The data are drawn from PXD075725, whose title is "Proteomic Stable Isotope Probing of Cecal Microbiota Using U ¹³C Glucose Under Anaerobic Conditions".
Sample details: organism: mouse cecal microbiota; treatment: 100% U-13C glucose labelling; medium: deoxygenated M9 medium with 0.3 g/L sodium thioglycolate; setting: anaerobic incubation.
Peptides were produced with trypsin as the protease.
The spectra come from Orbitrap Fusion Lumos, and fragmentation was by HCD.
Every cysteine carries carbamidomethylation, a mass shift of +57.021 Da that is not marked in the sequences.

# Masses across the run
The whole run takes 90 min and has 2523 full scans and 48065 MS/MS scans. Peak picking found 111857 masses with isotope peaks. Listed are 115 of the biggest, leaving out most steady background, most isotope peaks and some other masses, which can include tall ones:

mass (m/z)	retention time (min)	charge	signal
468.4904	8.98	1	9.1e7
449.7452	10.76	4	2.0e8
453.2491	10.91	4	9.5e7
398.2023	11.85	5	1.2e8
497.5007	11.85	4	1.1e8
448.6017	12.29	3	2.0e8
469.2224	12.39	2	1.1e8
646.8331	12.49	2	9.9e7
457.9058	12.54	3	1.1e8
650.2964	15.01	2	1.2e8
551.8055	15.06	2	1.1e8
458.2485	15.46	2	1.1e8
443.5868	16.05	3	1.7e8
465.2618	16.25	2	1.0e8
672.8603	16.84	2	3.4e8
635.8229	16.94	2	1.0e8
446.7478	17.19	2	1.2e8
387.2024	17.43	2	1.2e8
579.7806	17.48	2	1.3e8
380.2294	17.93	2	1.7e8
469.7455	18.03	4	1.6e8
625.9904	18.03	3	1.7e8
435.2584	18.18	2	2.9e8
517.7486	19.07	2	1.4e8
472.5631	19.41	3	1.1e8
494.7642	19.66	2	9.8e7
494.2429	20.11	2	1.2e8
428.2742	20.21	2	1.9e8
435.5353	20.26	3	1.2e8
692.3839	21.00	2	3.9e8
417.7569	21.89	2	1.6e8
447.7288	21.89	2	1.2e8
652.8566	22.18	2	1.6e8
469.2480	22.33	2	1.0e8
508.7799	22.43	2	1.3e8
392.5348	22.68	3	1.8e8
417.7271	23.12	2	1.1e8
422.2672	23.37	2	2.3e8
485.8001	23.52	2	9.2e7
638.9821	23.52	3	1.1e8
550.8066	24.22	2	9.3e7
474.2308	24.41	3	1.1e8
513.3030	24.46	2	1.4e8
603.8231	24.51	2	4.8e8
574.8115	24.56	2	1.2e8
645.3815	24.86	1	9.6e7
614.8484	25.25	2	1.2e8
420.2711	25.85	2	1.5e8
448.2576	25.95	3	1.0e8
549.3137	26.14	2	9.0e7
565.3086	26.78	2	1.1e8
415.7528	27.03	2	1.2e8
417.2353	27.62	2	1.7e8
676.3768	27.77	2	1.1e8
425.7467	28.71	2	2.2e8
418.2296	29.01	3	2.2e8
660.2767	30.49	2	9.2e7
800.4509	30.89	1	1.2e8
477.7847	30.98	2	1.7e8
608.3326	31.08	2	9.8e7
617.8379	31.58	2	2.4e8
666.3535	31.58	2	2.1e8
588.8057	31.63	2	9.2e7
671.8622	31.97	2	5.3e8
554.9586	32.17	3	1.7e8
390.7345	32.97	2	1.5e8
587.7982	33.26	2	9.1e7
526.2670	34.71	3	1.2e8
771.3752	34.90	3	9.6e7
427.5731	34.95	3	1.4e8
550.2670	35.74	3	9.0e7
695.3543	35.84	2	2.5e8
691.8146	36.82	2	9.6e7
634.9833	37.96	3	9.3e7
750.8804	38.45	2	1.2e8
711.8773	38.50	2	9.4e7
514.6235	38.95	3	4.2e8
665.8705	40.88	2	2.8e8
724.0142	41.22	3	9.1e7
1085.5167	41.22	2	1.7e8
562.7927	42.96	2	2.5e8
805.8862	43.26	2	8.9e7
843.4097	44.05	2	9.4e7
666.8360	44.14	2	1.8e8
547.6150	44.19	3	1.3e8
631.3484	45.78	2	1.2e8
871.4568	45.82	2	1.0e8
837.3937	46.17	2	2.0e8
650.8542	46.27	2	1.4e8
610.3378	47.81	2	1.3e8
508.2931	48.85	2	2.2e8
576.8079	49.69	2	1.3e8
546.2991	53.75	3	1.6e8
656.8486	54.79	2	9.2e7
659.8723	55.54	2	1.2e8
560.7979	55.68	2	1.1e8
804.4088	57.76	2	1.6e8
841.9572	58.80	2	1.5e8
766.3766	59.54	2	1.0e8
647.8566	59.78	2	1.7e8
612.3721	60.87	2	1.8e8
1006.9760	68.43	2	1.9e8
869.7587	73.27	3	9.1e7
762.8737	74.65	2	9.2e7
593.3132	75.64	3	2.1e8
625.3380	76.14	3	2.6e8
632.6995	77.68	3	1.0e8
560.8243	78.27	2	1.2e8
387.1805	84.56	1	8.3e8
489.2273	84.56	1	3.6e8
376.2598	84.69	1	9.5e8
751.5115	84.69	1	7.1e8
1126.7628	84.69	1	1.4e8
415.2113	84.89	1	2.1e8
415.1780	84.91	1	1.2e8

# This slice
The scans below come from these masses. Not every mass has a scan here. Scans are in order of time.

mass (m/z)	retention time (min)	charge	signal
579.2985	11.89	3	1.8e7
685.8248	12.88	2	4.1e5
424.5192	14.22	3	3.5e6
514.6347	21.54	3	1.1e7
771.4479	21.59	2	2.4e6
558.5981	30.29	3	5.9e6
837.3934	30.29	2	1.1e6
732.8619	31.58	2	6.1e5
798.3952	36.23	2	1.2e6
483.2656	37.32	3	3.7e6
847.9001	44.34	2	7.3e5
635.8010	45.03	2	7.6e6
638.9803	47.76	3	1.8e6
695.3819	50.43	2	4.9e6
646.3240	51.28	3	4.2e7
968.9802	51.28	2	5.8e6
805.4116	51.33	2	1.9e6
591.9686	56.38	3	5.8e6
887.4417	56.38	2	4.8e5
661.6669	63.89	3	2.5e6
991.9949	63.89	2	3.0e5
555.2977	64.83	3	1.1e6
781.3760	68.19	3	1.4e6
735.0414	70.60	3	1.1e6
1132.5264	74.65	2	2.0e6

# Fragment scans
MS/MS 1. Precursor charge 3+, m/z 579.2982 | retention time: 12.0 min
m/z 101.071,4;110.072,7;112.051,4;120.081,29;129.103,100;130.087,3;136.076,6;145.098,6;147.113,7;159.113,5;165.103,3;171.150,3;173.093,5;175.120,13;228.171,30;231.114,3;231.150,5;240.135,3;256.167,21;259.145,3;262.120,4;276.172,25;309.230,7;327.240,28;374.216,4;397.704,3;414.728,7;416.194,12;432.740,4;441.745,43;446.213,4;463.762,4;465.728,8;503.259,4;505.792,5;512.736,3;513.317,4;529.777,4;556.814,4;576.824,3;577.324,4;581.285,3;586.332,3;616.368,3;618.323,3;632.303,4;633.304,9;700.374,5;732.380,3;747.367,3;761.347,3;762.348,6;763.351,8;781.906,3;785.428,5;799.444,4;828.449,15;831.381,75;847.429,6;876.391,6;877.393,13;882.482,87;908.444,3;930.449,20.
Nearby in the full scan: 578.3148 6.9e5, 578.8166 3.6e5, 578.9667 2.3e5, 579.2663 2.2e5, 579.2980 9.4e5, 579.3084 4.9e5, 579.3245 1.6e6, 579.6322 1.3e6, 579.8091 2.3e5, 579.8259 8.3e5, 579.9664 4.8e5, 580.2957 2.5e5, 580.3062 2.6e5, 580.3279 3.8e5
Annotated peaks: 101.071 is imm. Q, 110.072 is imm. H, 129.103 is y1-18, 130.087 is y1-17, 147.113 is y1, 397.704 is b7(2+), 414.728 is y8(2+), 446.213 is b8-17(2+), 616.368 is y6, 828.449 is y8, 908.444 is b8
Proposed peptides:
  HMKPTQANPDGGIIEK, probability 90%

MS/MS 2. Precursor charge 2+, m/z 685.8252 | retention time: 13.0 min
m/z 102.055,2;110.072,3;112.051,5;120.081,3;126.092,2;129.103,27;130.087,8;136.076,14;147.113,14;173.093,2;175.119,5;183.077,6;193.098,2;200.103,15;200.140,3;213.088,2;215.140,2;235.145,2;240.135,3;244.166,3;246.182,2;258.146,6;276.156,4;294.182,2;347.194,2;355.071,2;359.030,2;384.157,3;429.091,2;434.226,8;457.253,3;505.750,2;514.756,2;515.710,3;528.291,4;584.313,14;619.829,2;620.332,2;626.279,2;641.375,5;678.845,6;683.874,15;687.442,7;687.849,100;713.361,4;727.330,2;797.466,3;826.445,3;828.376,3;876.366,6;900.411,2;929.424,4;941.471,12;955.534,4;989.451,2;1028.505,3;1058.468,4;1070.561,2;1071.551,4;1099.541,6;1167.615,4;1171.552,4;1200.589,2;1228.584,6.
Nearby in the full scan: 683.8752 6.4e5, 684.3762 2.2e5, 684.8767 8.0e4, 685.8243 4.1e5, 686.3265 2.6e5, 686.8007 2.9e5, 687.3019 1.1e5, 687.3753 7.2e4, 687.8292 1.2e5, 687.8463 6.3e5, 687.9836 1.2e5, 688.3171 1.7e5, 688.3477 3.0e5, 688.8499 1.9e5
Annotated peaks: 102.055 is imm. E, 129.103 is y1-18, 130.087 is y1-17, 136.076 is imm. Y, 147.113 is y1, 183.077 is b2-17, 200.103 is b2, 626.279 is y5, 727.330 is y6, 828.376 is y7, 929.424 is y8, 1058.468 is y9, 1171.552 is y10
Proposed peptides:
  AQIETTTSNYDK, probability 99%

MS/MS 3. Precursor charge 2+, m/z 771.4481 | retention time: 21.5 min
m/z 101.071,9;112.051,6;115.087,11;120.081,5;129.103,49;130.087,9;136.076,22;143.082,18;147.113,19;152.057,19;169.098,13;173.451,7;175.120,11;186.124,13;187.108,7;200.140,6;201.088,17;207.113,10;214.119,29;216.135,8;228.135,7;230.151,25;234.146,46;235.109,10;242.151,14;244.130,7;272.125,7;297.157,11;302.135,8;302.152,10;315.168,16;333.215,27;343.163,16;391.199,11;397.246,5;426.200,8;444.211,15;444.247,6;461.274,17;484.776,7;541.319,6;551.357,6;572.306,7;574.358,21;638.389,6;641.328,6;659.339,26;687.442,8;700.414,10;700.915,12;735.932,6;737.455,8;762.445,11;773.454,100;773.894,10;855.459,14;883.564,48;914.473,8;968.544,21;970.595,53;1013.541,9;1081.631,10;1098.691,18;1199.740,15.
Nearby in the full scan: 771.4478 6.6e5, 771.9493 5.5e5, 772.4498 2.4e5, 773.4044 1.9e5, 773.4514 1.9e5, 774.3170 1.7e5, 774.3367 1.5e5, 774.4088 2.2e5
Annotated peaks: 101.071 is imm. Q, 115.087 is a2, 129.103 is y1-18, 130.087 is y1-17, 143.082 is b2, 147.113 is y1, 169.098 is int(VS-18), 186.124 is a3, 187.108 is int(VS), 200.140 is int(QV-28), 201.088 is int(AE), 214.119 is b3, 216.135 is y2-18, 228.135 is int(QV), 230.151 is int(TK), 234.146 is y2, 242.151 is int(LQ), 272.125 is int(AAE), 302.135 is int(AET), 315.168 is a4, 333.215 is y3, 343.163 is b4, 397.246 is int(SPVI), 426.200 is b5-18, 444.211 is b5, 444.247 is y4-17, 461.274 is y4, 484.776 is b10(2+), 541.319 is b11(2+), 551.357 is int(PVILQ), 572.306 is b6, 574.358 is y5, 641.328 is b7-18, 659.339 is b7, 687.442 is y6, 700.414 is y13(2+), 700.915 is y13(2+) iso1, 735.932 is y14(2+), 762.445 is precursor-18(2+), 855.459 is b9, 883.564 is y8, 968.544 is b10, 970.595 is y9, 1081.631 is b11, 1098.691 is y10, 1199.740 is y11
Proposed peptides:
  AAAETKSPVILQVSK, probability 99%

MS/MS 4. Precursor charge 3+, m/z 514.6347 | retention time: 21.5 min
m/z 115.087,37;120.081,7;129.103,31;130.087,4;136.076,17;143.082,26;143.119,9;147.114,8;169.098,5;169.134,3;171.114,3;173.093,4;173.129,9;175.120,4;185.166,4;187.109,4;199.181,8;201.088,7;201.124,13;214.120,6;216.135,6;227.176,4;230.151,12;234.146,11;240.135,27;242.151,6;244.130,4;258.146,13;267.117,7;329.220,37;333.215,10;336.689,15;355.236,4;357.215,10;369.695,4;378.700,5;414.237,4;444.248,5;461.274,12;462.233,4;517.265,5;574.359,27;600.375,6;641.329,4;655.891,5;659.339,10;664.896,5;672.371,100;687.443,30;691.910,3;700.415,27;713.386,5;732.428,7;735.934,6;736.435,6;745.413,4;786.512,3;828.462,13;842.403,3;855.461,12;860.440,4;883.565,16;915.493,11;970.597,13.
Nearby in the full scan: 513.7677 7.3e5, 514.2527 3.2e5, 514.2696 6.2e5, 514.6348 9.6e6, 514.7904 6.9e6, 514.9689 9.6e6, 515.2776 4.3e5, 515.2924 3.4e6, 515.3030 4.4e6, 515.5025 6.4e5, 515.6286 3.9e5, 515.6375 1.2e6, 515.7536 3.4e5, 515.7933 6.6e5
The same neutral mass as scan 3, at another charge and at about the same time. Recurring here: scan 3's y3, y4, y5, y6, y8, y9, y13(2+) and y14(2+).
Annotated peaks: 115.087 is a2, 129.103 is y1-18, 130.087 is y1-17, 143.082 is b2, 147.114 is y1, 169.098 is int(VS-18), 173.093 is int(AE-28), 187.109 is int(VS), 199.181 is int(IL-28), 201.088 is int(AE), 214.120 is b3, 216.135 is y2-18, 227.176 is int(IL), 230.151 is int(TK), 234.146 is y2, 242.151 is int(LQ), 333.215 is y3, 355.236 is int(ILQ), 369.695 is b8-18(2+), 378.700 is b8(2+), 414.237 is int(TKSP), 444.248 is y4-17, 461.274 is y4, 574.359 is y5, 600.375 is y11(2+), 641.329 is b7-18, 655.891 is y12-18(2+), 659.339 is b7, 664.896 is y12(2+), 687.443 is y6, 700.415 is y13(2+), 735.934 is y14(2+), 736.435 is y14(2+) iso1, 786.512 is y7, 855.461 is b9, 883.565 is y8, 970.597 is y9
Proposed peptides:
  AAAETKSPVILQVSK, probability 99%

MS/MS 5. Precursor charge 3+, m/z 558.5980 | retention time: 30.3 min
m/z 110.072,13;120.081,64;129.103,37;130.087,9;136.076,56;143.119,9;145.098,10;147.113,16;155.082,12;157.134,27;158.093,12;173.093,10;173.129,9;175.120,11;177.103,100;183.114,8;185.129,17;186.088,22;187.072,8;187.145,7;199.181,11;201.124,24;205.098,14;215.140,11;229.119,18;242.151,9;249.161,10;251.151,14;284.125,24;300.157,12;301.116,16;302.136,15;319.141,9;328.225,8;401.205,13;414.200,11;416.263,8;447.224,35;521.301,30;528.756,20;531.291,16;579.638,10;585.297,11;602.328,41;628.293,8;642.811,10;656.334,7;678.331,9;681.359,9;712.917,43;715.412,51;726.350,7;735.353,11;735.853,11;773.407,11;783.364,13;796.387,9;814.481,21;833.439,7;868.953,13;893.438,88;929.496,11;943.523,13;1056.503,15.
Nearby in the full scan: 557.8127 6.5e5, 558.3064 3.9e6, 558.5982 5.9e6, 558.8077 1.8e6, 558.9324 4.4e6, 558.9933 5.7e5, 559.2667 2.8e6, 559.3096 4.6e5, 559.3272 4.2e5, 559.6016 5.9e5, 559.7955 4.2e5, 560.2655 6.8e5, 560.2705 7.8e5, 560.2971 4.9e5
Annotated peaks: 120.081 is imm. F, 129.103 is y1-18, 130.087 is y1-17, 136.076 is imm. Y, 147.113 is y1, 158.093 is int(NA-28), 177.103 is a2, 186.088 is int(NA), 187.072 is int(AD), 201.124 is int(DL-28), 205.098 is b2, 229.119 is int(DL), 300.157 is int(ADL), 301.116 is int(NAD), 319.141 is b3, 414.200 is int(NADL), 447.224 is y8(2+), 528.756 is y9(2+), 585.297 is y10(2+), 642.811 is y11(2+), 678.331 is y12(2+), 681.359 is y6, 726.350 is y13-18(2+), 735.353 is y13(2+), 735.853 is y13(2+) iso1, 796.387 is y7, 893.438 is y8, 1056.503 is y9
Proposed peptides:
  GFNADLYPDGEKGYK, probability 99%

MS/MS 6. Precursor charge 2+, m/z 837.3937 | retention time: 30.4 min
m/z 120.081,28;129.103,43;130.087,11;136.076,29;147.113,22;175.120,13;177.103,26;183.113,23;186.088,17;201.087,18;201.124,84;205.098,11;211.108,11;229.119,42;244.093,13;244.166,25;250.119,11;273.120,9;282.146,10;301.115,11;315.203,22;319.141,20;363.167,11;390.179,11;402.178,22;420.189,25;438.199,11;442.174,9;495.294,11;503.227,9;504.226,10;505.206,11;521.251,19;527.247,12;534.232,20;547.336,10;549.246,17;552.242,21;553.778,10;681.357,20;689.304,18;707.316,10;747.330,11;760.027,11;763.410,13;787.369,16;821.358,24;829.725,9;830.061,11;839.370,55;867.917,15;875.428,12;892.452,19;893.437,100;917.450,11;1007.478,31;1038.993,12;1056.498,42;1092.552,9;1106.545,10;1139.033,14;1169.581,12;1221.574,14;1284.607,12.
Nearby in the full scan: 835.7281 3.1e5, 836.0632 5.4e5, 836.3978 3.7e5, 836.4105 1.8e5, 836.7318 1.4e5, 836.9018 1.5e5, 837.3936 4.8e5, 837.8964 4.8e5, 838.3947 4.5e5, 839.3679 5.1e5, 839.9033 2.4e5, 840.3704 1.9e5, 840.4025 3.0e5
Same neutral mass as scan 5, in a different charge state and at about the same time. Shared peaks include that scan's b2, b3, y1, y6, y8 and y9.
Annotated peaks: 120.081 is imm. F, 129.103 is y1-18, 130.087 is y1-17, 136.076 is imm. Y, 147.113 is y1, 177.103 is a2, 205.098 is b2, 301.115 is int(NAD), 319.141 is b3, 390.179 is b4, 495.294 is y4, 505.206 is b5, 527.247 is int(PDGEK), 681.357 is y6, 875.428 is y8-18, 893.437 is y8, 1056.498 is y9, 1169.581 is y10, 1284.607 is y11
Proposed peptides:
  GFNADLYPDGEKGYK, probability 99%

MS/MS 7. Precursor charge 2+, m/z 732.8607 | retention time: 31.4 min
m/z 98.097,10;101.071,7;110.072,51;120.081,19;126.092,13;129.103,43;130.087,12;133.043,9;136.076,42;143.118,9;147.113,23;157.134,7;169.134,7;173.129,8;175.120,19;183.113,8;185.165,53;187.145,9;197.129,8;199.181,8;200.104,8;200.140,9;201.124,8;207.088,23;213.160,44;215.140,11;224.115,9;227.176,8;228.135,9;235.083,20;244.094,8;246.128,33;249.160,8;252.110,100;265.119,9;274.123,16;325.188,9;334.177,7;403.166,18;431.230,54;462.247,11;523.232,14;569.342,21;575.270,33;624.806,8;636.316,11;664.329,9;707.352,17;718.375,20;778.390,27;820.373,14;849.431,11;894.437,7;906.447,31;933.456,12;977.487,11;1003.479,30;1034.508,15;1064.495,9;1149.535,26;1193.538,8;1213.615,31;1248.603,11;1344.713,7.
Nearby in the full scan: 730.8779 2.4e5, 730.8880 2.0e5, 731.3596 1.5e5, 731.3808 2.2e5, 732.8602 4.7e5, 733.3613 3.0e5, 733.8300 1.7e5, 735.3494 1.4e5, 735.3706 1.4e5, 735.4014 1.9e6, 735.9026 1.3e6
Annotated peaks: 110.072 is imm. H, 129.103 is y1-18, 130.087 is y1-17, 147.113 is y1, 224.115 is a2, 235.083 is b2-17, 252.110 is b2, 325.188 is int(NPL), 462.247 is b4, 575.270 is y5, 664.329 is y12(2+), 1003.479 is y9, 1213.615 is y11
Proposed peptides:
  HNPLPSLMPDSEK, probability 90%

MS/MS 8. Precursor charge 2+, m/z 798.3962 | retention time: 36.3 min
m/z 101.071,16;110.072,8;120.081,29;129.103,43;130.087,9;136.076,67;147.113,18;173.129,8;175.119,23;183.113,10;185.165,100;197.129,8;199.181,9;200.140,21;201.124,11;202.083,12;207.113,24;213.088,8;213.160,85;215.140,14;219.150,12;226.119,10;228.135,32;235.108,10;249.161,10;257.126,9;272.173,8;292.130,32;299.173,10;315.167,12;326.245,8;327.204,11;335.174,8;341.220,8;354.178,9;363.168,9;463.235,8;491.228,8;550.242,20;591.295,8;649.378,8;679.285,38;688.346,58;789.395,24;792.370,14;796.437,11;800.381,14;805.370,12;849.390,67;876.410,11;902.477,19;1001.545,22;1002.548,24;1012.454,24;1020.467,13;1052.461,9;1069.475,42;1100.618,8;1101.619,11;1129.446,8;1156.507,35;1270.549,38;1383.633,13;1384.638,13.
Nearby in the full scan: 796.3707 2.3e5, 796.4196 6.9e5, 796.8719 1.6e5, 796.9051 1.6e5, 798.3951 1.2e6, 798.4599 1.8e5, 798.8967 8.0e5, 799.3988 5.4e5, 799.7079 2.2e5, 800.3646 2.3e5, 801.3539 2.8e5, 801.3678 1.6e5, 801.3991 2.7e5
Annotated peaks: 136.076 is imm. Y, 175.119 is y1, 185.165 is a2, 200.140 is int(IN-28), 202.083 is int(NS), 213.160 is b2, 228.135 is int(IN), 315.167 is int(INS), 326.245 is b3, 327.204 is int(VIN), 550.242 is y4, 679.285 is y5, 789.395 is precursor-18(2+), 792.370 is y6, 849.390 is y7, 1012.454 is y8, 1069.475 is y9, 1156.507 is y10, 1270.549 is y11, 1383.633 is y12, 1384.638 is y12 iso1
Proposed peptides:
  LVINSGYGIENCTR, probability 99%

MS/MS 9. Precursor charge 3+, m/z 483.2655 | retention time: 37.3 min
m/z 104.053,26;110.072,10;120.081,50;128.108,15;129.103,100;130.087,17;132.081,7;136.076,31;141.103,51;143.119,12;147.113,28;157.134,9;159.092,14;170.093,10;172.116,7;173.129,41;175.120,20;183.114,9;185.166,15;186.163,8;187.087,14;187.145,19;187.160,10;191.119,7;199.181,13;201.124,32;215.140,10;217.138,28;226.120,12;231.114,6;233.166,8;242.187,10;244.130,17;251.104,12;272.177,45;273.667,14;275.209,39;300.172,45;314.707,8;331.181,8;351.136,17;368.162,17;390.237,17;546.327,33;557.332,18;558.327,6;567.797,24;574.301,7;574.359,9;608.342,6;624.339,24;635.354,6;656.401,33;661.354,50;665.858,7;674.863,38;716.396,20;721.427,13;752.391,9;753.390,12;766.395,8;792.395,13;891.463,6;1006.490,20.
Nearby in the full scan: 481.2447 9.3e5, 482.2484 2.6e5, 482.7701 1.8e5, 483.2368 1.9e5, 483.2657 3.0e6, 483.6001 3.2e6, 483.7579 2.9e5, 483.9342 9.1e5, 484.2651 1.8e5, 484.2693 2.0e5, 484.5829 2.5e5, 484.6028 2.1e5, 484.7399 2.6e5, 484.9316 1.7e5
Annotated peaks: 104.053 is imm. M, 129.103 is y1-18, 130.087 is y1-17, 147.113 is y1, 173.129 is a2, 183.114 is b2-18, 201.124 is b2, 273.667 is y5(2+), 275.209 is y2, 331.181 is y6(2+), 390.237 is y3, 546.327 is y5, 557.332 is b5, 567.797 is y10(2+), 624.339 is y11(2+), 656.401 is b6, 661.354 is y6, 665.858 is y12-18(2+), 674.863 is y12(2+), 792.395 is y7, 891.463 is y8, 1006.490 is y9
Proposed peptides:
  VTLKDVMDGVDKK, probability 99%

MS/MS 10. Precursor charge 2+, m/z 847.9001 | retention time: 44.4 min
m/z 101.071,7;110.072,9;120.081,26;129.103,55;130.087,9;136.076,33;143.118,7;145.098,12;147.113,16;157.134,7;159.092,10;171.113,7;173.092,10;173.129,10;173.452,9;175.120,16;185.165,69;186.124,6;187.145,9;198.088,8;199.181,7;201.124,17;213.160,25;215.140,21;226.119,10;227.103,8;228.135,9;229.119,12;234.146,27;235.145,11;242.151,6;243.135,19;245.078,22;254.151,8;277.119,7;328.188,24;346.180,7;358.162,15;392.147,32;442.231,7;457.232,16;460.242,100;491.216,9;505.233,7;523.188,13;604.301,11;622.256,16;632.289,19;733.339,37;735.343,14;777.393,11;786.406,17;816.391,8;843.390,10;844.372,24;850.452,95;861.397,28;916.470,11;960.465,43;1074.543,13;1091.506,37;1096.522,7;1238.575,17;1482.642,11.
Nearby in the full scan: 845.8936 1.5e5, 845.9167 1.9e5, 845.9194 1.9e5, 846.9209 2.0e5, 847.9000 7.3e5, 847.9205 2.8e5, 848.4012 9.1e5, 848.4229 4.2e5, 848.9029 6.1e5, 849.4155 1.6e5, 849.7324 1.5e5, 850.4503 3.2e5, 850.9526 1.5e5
Annotated peaks: 101.071 is imm. Q, 120.081 is imm. F, 129.103 is y1-18, 130.087 is y1-17, 147.113 is y1, 185.165 is a2, 201.124 is int(ID-28), 213.160 is b2, 227.103 is int(PE), 228.135 is int(VQ), 229.119 is int(ID), 234.146 is y2, 245.078 is int(DE), 277.119 is int(EF), 328.188 is b3, 358.162 is int(IDE), 392.147 is int(DEF), 442.231 is y4-18, 457.232 is b4, 460.242 is y4, 505.233 is int(IDEF), 523.188 is int(DEFM), 604.301 is b5, 632.289 is y6, 733.339 is y7, 735.343 is b6, 816.391 is b7-18, 843.390 is y8-18, 844.372 is y8-17, 861.397 is y8, 960.465 is y9, 1091.506 is y10, 1238.575 is y11, 1482.642 is y13
Proposed peptides:
  VIDEFMVQTGDPESK, probability 99%

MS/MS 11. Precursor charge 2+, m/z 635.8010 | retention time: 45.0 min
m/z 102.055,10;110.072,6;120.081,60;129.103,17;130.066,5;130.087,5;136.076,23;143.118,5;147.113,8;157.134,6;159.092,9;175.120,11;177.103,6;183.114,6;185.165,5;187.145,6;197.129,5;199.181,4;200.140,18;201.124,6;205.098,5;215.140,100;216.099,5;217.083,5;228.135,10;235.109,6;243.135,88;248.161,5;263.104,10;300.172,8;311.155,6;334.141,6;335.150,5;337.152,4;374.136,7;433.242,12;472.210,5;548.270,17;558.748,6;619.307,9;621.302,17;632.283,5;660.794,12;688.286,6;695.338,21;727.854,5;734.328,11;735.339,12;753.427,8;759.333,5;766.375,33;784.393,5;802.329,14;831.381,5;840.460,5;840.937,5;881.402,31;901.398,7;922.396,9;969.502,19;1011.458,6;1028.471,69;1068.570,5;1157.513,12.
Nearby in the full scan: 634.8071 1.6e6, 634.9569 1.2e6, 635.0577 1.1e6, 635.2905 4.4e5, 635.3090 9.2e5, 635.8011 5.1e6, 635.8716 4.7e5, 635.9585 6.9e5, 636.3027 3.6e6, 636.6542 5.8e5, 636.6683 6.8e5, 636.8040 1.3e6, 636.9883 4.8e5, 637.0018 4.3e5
Annotated peaks: 102.055 is imm. E, 120.081 is imm. F, 129.103 is y1-18, 130.087 is y1-17, 147.113 is y1, 215.140 is a2, 235.109 is int(FD-28), 243.135 is b2, 248.161 is y2, 263.104 is int(FD), 334.141 is int(FDA), 433.242 is y4, 548.270 is y5, 695.338 is y6, 766.375 is y7, 881.402 is y8, 1028.471 is y9, 1157.513 is y10
Proposed peptides:
  IEFDAFDNATK, probability 99%
Further peaks fit a co-eluting peptide: LGRPLTDSEVFGFSQVNSEHCR, 4+, precursor 634.56. Ions: 175.120 is y1, 335.150 is y2, 472.210 is y3, 688.286 is y5, 753.427 is b7, 802.329 is y6, 840.460 is b8, 901.398 is y7, 969.502 is b9, 1068.570 is b10

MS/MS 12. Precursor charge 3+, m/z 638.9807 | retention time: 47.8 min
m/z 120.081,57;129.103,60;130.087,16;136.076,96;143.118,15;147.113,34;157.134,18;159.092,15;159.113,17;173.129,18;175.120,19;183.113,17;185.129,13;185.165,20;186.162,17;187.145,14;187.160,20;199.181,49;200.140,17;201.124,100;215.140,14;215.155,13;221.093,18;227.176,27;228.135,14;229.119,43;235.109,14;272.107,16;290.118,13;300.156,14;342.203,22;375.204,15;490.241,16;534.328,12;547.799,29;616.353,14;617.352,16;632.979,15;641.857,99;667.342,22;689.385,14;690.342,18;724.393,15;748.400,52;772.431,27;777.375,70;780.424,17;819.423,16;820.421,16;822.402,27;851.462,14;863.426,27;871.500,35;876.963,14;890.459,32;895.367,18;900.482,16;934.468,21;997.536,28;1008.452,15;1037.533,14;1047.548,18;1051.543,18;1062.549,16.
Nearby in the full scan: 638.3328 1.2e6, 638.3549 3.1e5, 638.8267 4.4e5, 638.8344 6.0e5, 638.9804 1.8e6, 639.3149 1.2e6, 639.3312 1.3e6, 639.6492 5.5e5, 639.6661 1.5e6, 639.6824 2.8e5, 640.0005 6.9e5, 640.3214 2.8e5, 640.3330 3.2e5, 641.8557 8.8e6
Annotated peaks: no assignments
Proposed peptides: unassigned

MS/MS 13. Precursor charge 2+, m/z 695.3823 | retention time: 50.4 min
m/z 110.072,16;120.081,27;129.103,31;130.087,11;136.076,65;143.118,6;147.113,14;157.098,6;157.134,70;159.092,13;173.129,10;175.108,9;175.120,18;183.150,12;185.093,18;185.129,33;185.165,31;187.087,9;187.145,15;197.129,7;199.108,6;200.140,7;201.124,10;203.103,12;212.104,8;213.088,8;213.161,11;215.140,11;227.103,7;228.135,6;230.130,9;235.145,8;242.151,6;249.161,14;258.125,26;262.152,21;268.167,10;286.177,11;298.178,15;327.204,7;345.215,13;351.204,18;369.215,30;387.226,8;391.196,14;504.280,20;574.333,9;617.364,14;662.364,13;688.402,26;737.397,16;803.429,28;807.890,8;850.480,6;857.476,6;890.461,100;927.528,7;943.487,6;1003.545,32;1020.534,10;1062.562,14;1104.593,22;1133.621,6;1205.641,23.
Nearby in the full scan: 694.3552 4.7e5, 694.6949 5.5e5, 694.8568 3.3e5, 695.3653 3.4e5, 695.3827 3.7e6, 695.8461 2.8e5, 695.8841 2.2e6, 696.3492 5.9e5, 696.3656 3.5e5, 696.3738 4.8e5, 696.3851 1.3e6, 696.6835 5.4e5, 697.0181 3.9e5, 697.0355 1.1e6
Annotated peaks: 157.134 is a2, 173.129 is int(LS-28), 175.108 is int(TT-28), 175.120 is y1, 185.093 is int(TT-18), 185.129 is b2, 187.145 is int(IT-28), 197.129 is int(IT-18), 201.124 is int(LS), 203.103 is int(TT), 215.140 is int(IT), 262.152 is y2, 268.167 is b3-18, 286.177 is b3, 369.215 is b4-18, 387.226 is b4, 391.196 is y3, 504.280 is y4, 617.364 is y5, 688.402 is y6, 803.429 is y7, 890.461 is y8, 1003.545 is y9, 1104.593 is y10, 1205.641 is y11
Proposed peptides:
  AITTLSDAIIESR, probability 99%

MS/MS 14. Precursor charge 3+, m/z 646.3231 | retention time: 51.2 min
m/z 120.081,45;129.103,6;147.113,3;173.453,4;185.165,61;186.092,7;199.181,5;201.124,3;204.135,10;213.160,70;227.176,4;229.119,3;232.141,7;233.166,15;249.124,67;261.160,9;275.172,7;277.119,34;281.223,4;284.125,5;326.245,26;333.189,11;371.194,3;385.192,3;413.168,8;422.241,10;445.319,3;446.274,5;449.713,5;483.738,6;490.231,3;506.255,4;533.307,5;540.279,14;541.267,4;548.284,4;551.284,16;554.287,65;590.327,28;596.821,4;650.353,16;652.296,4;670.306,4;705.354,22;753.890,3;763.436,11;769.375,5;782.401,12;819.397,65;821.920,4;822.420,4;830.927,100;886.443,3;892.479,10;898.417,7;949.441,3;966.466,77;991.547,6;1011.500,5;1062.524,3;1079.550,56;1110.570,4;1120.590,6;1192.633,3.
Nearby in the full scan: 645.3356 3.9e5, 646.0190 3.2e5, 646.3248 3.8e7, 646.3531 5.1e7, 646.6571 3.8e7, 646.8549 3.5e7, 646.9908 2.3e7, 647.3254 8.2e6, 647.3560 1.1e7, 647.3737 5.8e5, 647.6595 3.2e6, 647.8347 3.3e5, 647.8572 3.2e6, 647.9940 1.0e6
Annotated peaks: 120.081 is imm. F, 129.103 is y1-18, 147.113 is y1, 204.135 is y2, 249.124 is a2, 275.172 is y3, 277.119 is b2, 284.125 is int(EPG), 413.168 is int(EPGE), 422.241 is y4, 541.267 is int(PGEEK), 551.284 is y5, 554.287 is y15(3+), 650.353 is y6, 670.306 is int(PGEEKE), 753.890 is y13(2+), 763.436 is y7, 782.401 is y14(2+), 821.920 is y15-18(2+), 822.420 is y15-17(2+), 830.927 is y15(2+), 886.443 is y16-18(2+), 892.479 is y8, 991.547 is y9, 1120.590 is y10
Proposed peptides:
  FEPGEEKEVELVEFAGK, probability 99%
Further peaks fit a co-eluting peptide: VLLFNDGSITGR, 2+, precursor 646.35. Ions: 213.160 is b2, 232.141 is y2, 326.245 is b3, 333.189 is y3, 446.274 is y4, 533.307 is y5, 590.327 is y6, 705.354 is y7, 819.397 is y8, 966.466 is y9, 1079.550 is y10, 1192.633 is y11

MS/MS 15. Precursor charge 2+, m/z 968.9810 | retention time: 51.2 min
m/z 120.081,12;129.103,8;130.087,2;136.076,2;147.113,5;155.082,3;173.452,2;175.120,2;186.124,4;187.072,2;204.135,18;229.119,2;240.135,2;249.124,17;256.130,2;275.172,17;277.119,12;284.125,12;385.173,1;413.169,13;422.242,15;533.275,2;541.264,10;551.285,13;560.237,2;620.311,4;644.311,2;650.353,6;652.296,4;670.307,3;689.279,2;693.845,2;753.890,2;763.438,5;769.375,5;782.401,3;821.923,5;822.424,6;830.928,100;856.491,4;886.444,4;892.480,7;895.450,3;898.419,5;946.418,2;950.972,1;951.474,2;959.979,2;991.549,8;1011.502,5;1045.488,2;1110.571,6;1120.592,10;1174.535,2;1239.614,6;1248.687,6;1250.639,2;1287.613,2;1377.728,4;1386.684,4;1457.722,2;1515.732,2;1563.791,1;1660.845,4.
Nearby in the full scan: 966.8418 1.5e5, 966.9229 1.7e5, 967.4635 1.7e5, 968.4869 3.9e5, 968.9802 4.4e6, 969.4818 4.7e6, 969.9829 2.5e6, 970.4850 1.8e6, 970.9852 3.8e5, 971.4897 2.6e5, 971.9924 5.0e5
The same neutral mass as scan 14, at another charge and at about the same time. Recurring here: that scan's y6, y7, y8, y9, y10, y13(2+), y14(2+) and y15(2+).
Annotated peaks: 120.081 is imm. F, 129.103 is y1-18, 130.087 is y1-17, 147.113 is y1, 155.082 is int(PG), 186.124 is y2-18, 187.072 is int(GE), 204.135 is y2, 229.119 is int(EV), 249.124 is a2, 275.172 is y3, 277.119 is b2, 284.125 is int(EPG), 413.169 is int(EPGE), 422.242 is y4, 533.275 is y5-18, 541.264 is int(PGEEK), 551.285 is y5, 560.237 is b5, 644.311 is b11(2+), 650.353 is y6, 670.307 is int(PGEEKE), 689.279 is b6, 693.845 is b12(2+), 753.890 is y13(2+), 763.438 is y7, 782.401 is y14(2+), 821.923 is y15-18(2+), 822.424 is y15-18(2+) iso1, 830.928 is y15(2+), 886.444 is y16-18(2+), 892.480 is y8, 895.450 is y16(2+), 946.418 is b8, 959.979 is precursor-18(2+), 991.549 is y9, 1045.488 is b9, 1120.592 is y10, 1174.535 is b10, 1248.687 is y11, 1287.613 is b11, 1377.728 is y12, 1386.684 is b12, 1515.732 is b13, 1563.791 is y14, 1660.845 is y15
Proposed peptides:
  FEPGEEKEVELVEFAGK, probability 99%

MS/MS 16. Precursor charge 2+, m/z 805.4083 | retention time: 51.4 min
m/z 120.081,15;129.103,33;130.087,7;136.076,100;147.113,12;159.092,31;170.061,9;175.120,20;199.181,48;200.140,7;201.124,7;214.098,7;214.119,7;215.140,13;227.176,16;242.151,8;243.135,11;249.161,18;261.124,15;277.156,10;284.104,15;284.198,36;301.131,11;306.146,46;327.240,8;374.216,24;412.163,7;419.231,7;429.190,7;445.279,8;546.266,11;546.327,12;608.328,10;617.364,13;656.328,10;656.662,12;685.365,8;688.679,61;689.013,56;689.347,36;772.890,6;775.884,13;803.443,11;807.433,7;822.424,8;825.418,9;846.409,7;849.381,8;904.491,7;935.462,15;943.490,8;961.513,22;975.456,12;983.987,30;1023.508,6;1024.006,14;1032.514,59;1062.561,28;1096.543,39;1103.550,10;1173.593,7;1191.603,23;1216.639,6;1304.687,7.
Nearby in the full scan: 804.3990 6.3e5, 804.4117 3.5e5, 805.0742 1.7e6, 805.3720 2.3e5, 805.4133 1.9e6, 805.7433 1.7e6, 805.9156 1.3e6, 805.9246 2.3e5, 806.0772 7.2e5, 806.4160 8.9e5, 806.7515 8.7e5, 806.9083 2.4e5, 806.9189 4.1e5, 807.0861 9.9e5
Annotated peaks: 129.103 is y1-18, 130.087 is y1-17, 136.076 is imm. Y, 147.113 is y1, 159.092 is imm. W, 306.146 is b3, 419.231 is b4, 445.279 is y4, 546.327 is y5, 617.364 is y6, 803.443 is y7, 904.491 is y8, 961.513 is y9, 975.456 is b9-18, 1062.561 is y10, 1173.593 is y11-18, 1191.603 is y11, 1304.687 is y12
Proposed peptides:
  AAYLETGTWATNAIK, probability 90%

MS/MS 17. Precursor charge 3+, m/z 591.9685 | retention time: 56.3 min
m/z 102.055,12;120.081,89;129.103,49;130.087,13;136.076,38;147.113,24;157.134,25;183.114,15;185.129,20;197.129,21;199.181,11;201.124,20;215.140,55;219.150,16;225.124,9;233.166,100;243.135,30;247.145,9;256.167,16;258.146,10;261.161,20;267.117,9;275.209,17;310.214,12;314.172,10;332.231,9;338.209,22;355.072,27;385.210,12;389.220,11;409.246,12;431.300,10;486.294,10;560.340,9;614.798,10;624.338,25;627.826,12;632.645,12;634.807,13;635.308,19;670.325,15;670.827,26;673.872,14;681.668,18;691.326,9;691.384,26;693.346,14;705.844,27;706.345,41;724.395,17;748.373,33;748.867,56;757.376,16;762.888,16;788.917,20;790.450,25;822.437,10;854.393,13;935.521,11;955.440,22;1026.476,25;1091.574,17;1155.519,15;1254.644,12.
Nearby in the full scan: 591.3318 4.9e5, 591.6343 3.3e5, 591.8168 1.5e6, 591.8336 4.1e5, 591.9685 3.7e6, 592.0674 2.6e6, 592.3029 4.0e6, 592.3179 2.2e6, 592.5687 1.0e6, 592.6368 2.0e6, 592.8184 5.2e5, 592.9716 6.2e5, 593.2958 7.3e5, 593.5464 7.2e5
Annotated peaks: 102.055 is imm. E, 120.081 is imm. F, 129.103 is y1-18, 130.087 is y1-17, 136.076 is imm. Y, 147.113 is y1, 233.166 is a2, 261.161 is b2, 275.209 is y2, 314.172 is int(DVV), 332.231 is y3, 389.220 is b3, 431.300 is y4, 560.340 is y5, 627.826 is y11(2+), 691.384 is y6, 693.346 is y12(2+), 748.373 is y13-18(2+), 748.867 is y13-17(2+), 757.376 is y13(2+), 790.450 is y7, 1091.574 is y10, 1254.644 is y11
Proposed peptides:
  FIQMYSDVVMEVGKK, probability 99%

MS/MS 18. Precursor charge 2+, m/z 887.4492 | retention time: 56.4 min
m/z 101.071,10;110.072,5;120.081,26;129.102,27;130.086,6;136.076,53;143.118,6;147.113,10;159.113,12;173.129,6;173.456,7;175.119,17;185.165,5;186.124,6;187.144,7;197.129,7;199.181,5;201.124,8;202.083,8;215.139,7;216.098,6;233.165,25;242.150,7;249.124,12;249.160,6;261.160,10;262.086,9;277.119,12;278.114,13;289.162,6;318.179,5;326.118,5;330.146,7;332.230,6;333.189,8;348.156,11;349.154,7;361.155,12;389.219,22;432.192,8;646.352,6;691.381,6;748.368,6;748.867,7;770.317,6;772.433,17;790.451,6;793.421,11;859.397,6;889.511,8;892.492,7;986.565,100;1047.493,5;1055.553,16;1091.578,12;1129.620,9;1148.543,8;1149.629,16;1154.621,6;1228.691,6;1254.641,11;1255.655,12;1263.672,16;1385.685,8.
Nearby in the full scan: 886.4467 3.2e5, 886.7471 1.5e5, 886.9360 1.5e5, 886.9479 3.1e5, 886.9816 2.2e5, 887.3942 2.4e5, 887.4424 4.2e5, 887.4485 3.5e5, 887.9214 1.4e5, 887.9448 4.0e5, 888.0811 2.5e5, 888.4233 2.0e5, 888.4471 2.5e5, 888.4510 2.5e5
The same neutral mass as scan 17, at another charge and at about the same time. Recurring here: scan 17's b2, b3, y1, y3, y6, y7, y10 and y11.
Annotated peaks: 101.071 is imm. Q, 120.081 is imm. F, 129.102 is y1-18, 130.086 is y1-17, 136.076 is imm. Y, 147.113 is y1, 233.165 is a2, 261.160 is b2, 332.230 is y3, 389.219 is b3, 691.381 is y6, 748.368 is y13-18(2+), 748.867 is y13-17(2+), 772.433 is y7-18, 790.451 is y7, 889.511 is y8, 1091.578 is y10, 1254.641 is y11, 1255.655 is y11 iso1, 1385.685 is y12
Proposed peptides:
  FIQMYSDVVMEVGKK, probability 98%

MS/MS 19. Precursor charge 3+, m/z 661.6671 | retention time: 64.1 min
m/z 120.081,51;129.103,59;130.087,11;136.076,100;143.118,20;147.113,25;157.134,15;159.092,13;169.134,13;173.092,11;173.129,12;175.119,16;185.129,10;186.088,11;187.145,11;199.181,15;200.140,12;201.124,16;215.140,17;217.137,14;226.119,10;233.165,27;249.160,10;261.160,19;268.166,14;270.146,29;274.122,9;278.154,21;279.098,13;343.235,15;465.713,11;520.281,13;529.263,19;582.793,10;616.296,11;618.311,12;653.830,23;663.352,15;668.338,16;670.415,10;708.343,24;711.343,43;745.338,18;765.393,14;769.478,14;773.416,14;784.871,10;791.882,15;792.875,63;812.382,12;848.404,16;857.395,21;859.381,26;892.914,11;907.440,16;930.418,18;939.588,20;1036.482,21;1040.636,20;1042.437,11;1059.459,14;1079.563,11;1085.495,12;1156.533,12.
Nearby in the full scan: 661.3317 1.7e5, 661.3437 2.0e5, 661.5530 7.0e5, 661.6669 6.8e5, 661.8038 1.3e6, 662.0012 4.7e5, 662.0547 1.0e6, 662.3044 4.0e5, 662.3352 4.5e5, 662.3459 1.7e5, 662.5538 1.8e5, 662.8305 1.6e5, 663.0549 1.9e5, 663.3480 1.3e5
Annotated peaks: 159.092 is imm. W, 175.119 is y1, 270.146 is b3-18, 791.882 is y13(2+), 812.382 is y6, 1085.495 is y8, 1156.533 is y9
Proposed peptides:
  SSLLNAQLACIANWHER, probability 90%
Further peaks fit a co-eluting peptide: DKGDLSENAEYDAAKEAQGMLEMK, 4+, precursor 661.55. Ions: 147.113 is y1, 278.154 is y2, 520.281 is y4, 529.263 is b5, 616.296 is b6, 708.343 is y6, 745.338 is b7, 859.381 is b8, 907.440 is y8, 930.418 is b9, 1036.482 is y9, 1059.459 is b10

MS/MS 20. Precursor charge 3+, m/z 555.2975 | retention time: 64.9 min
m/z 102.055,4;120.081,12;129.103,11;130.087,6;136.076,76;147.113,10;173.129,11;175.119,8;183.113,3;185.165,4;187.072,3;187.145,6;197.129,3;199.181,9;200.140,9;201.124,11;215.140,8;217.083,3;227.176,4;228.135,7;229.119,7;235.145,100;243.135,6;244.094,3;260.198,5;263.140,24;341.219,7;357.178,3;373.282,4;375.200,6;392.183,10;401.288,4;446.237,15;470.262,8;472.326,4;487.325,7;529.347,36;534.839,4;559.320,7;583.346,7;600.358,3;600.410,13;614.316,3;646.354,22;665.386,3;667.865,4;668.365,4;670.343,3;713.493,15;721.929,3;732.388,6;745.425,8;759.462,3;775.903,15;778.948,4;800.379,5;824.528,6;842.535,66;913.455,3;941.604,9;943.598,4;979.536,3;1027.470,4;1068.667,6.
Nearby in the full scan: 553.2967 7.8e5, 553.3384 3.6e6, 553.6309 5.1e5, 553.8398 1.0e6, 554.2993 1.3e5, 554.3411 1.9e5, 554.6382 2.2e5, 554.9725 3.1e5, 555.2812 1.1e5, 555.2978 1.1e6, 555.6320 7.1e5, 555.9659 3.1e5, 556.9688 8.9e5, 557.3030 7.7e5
Annotated peaks: 102.055 is imm. E, 120.081 is imm. F, 129.103 is y1-18, 130.087 is y1-17, 147.113 is y1, 173.129 is a2, 183.113 is b2-18, 201.124 is b2, 667.865 is y11(2+), 668.365 is y11(2+) iso1, 732.388 is y12(2+), 759.462 is y6, 775.903 is y13(2+)
Proposed peptides:
  LSEEDFALLKEIEK, probability 90%

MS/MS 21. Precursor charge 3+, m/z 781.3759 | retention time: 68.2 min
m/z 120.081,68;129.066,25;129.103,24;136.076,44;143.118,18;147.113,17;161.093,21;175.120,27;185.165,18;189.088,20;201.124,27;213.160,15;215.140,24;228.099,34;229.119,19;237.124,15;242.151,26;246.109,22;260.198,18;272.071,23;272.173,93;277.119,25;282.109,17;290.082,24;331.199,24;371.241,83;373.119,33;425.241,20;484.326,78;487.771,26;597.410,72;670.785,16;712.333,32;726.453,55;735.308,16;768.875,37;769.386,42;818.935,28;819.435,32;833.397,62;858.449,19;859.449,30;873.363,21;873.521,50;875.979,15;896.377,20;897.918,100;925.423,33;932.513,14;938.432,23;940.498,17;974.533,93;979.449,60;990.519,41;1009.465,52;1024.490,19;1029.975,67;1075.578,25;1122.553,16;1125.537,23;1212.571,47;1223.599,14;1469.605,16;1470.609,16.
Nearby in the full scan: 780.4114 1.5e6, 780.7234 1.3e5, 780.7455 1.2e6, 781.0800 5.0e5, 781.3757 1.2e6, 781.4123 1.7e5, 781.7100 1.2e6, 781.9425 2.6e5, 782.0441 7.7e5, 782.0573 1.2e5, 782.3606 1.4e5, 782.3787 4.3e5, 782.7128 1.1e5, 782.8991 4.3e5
Annotated peaks: 120.081 is imm. F, 175.120 is y1, 215.140 is b2, 272.173 is y2, 371.241 is y3, 484.326 is y4, 597.410 is y5, 670.785 is b12(2+), 726.453 is y6, 735.308 is b13(2+), 873.363 is b15(2+), 873.521 is y7, 896.377 is b8, 1009.465 is b9, 1469.605 is b13, 1470.609 is b13 iso1
Proposed peptides:
  LTNEHGEDLTDDEFELLVPR, probability 99%

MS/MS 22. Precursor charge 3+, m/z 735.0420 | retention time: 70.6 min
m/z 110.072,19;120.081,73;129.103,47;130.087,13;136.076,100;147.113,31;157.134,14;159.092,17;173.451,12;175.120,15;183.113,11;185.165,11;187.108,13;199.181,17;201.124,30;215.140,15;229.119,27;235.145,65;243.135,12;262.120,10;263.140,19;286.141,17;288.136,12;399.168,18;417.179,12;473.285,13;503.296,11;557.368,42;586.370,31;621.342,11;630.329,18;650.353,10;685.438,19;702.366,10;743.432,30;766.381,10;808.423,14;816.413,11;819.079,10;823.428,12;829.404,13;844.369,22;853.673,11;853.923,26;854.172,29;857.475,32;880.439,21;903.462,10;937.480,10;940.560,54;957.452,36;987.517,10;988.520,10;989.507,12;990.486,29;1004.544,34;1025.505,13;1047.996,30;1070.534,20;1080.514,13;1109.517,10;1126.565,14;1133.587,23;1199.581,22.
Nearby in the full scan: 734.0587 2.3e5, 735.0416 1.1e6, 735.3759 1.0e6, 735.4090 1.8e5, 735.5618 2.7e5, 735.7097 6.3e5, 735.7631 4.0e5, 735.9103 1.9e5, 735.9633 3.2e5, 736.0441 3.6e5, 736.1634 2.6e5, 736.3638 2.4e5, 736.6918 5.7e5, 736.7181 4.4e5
Annotated peaks: 120.081 is imm. F, 129.103 is y1-18, 130.087 is y1-17, 136.076 is imm. Y, 147.113 is y1, 557.368 is y5, 743.432 is y7, 844.369 is b7, 857.475 is y8, 957.452 is b8, 987.517 is y9-17, 988.520 is y9-17 iso1, 1004.544 is y9, 1070.534 is b9, 1133.587 is y10, 1199.581 is b10
Proposed peptides:
  KSTGFYCLLEFNGEPTIVK, probability 99%

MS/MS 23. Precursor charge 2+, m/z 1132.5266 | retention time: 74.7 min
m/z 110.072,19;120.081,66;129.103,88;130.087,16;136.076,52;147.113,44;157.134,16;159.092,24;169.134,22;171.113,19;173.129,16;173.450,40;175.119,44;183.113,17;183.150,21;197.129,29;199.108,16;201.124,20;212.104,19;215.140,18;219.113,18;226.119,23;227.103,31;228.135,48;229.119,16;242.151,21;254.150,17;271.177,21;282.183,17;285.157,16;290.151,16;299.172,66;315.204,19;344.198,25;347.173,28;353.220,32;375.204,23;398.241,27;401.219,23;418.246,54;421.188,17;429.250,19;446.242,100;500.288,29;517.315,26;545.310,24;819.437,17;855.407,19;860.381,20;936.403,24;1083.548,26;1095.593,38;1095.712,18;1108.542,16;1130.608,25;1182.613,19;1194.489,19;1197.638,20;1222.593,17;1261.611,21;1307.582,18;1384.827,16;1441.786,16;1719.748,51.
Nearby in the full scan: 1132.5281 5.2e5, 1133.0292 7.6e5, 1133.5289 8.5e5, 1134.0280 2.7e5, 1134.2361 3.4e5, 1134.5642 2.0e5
Annotated peaks: 120.081 is imm. F, 129.103 is a2, 130.087 is y1-17, 147.113 is y1, 159.092 is imm. W, 228.135 is b3, 242.151 is int(VAA), 271.177 is a4, 290.151 is int(AAF), 299.172 is b4, 344.198 is int(FVP), 418.246 is a5, 421.188 is y3, 446.242 is b5, 517.315 is a6, 545.310 is b6, 860.381 is y13(2+), 936.403 is y7, 1194.489 is y9, 1307.582 is y10, 1719.748 is y13
Proposed peptides:
  GVAAFVPEWLEENCIQCNK, probability 99%

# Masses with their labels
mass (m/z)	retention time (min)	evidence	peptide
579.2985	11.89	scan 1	HMKPTQANPDGGIIEK
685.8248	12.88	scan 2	AQIETTTSNYDK
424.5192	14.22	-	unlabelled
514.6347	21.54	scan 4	AAAETKSPVILQVSK
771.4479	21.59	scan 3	AAAETKSPVILQVSK
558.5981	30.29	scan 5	GFNADLYPDGEKGYK
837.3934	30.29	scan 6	GFNADLYPDGEKGYK
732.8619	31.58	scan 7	HNPLPSLMPDSEK
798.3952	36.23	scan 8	LVINSGYGIENCTR
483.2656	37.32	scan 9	VTLKDVMDGVDKK
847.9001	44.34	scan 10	VIDEFMVQTGDPESK
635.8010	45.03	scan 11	IEFDAFDNATK
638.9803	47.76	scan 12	unlabelled
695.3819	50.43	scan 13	AITTLSDAIIESR
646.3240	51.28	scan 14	FEPGEEKEVELVEFAGK
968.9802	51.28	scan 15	FEPGEEKEVELVEFAGK
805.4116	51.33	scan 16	AAYLETGTWATNAIK
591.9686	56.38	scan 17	FIQMYSDVVMEVGKK
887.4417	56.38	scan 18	FIQMYSDVVMEVGKK
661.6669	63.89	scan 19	SSLLNAQLACIANWHER
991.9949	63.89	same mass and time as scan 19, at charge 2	SSLLNAQLACIANWHER
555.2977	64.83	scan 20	LSEEDFALLKEIEK
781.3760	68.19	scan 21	LTNEHGEDLTDDEFELLVPR
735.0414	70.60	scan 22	KSTGFYCLLEFNGEPTIVK
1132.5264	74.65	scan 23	GVAAFVPEWLEENCIQCNK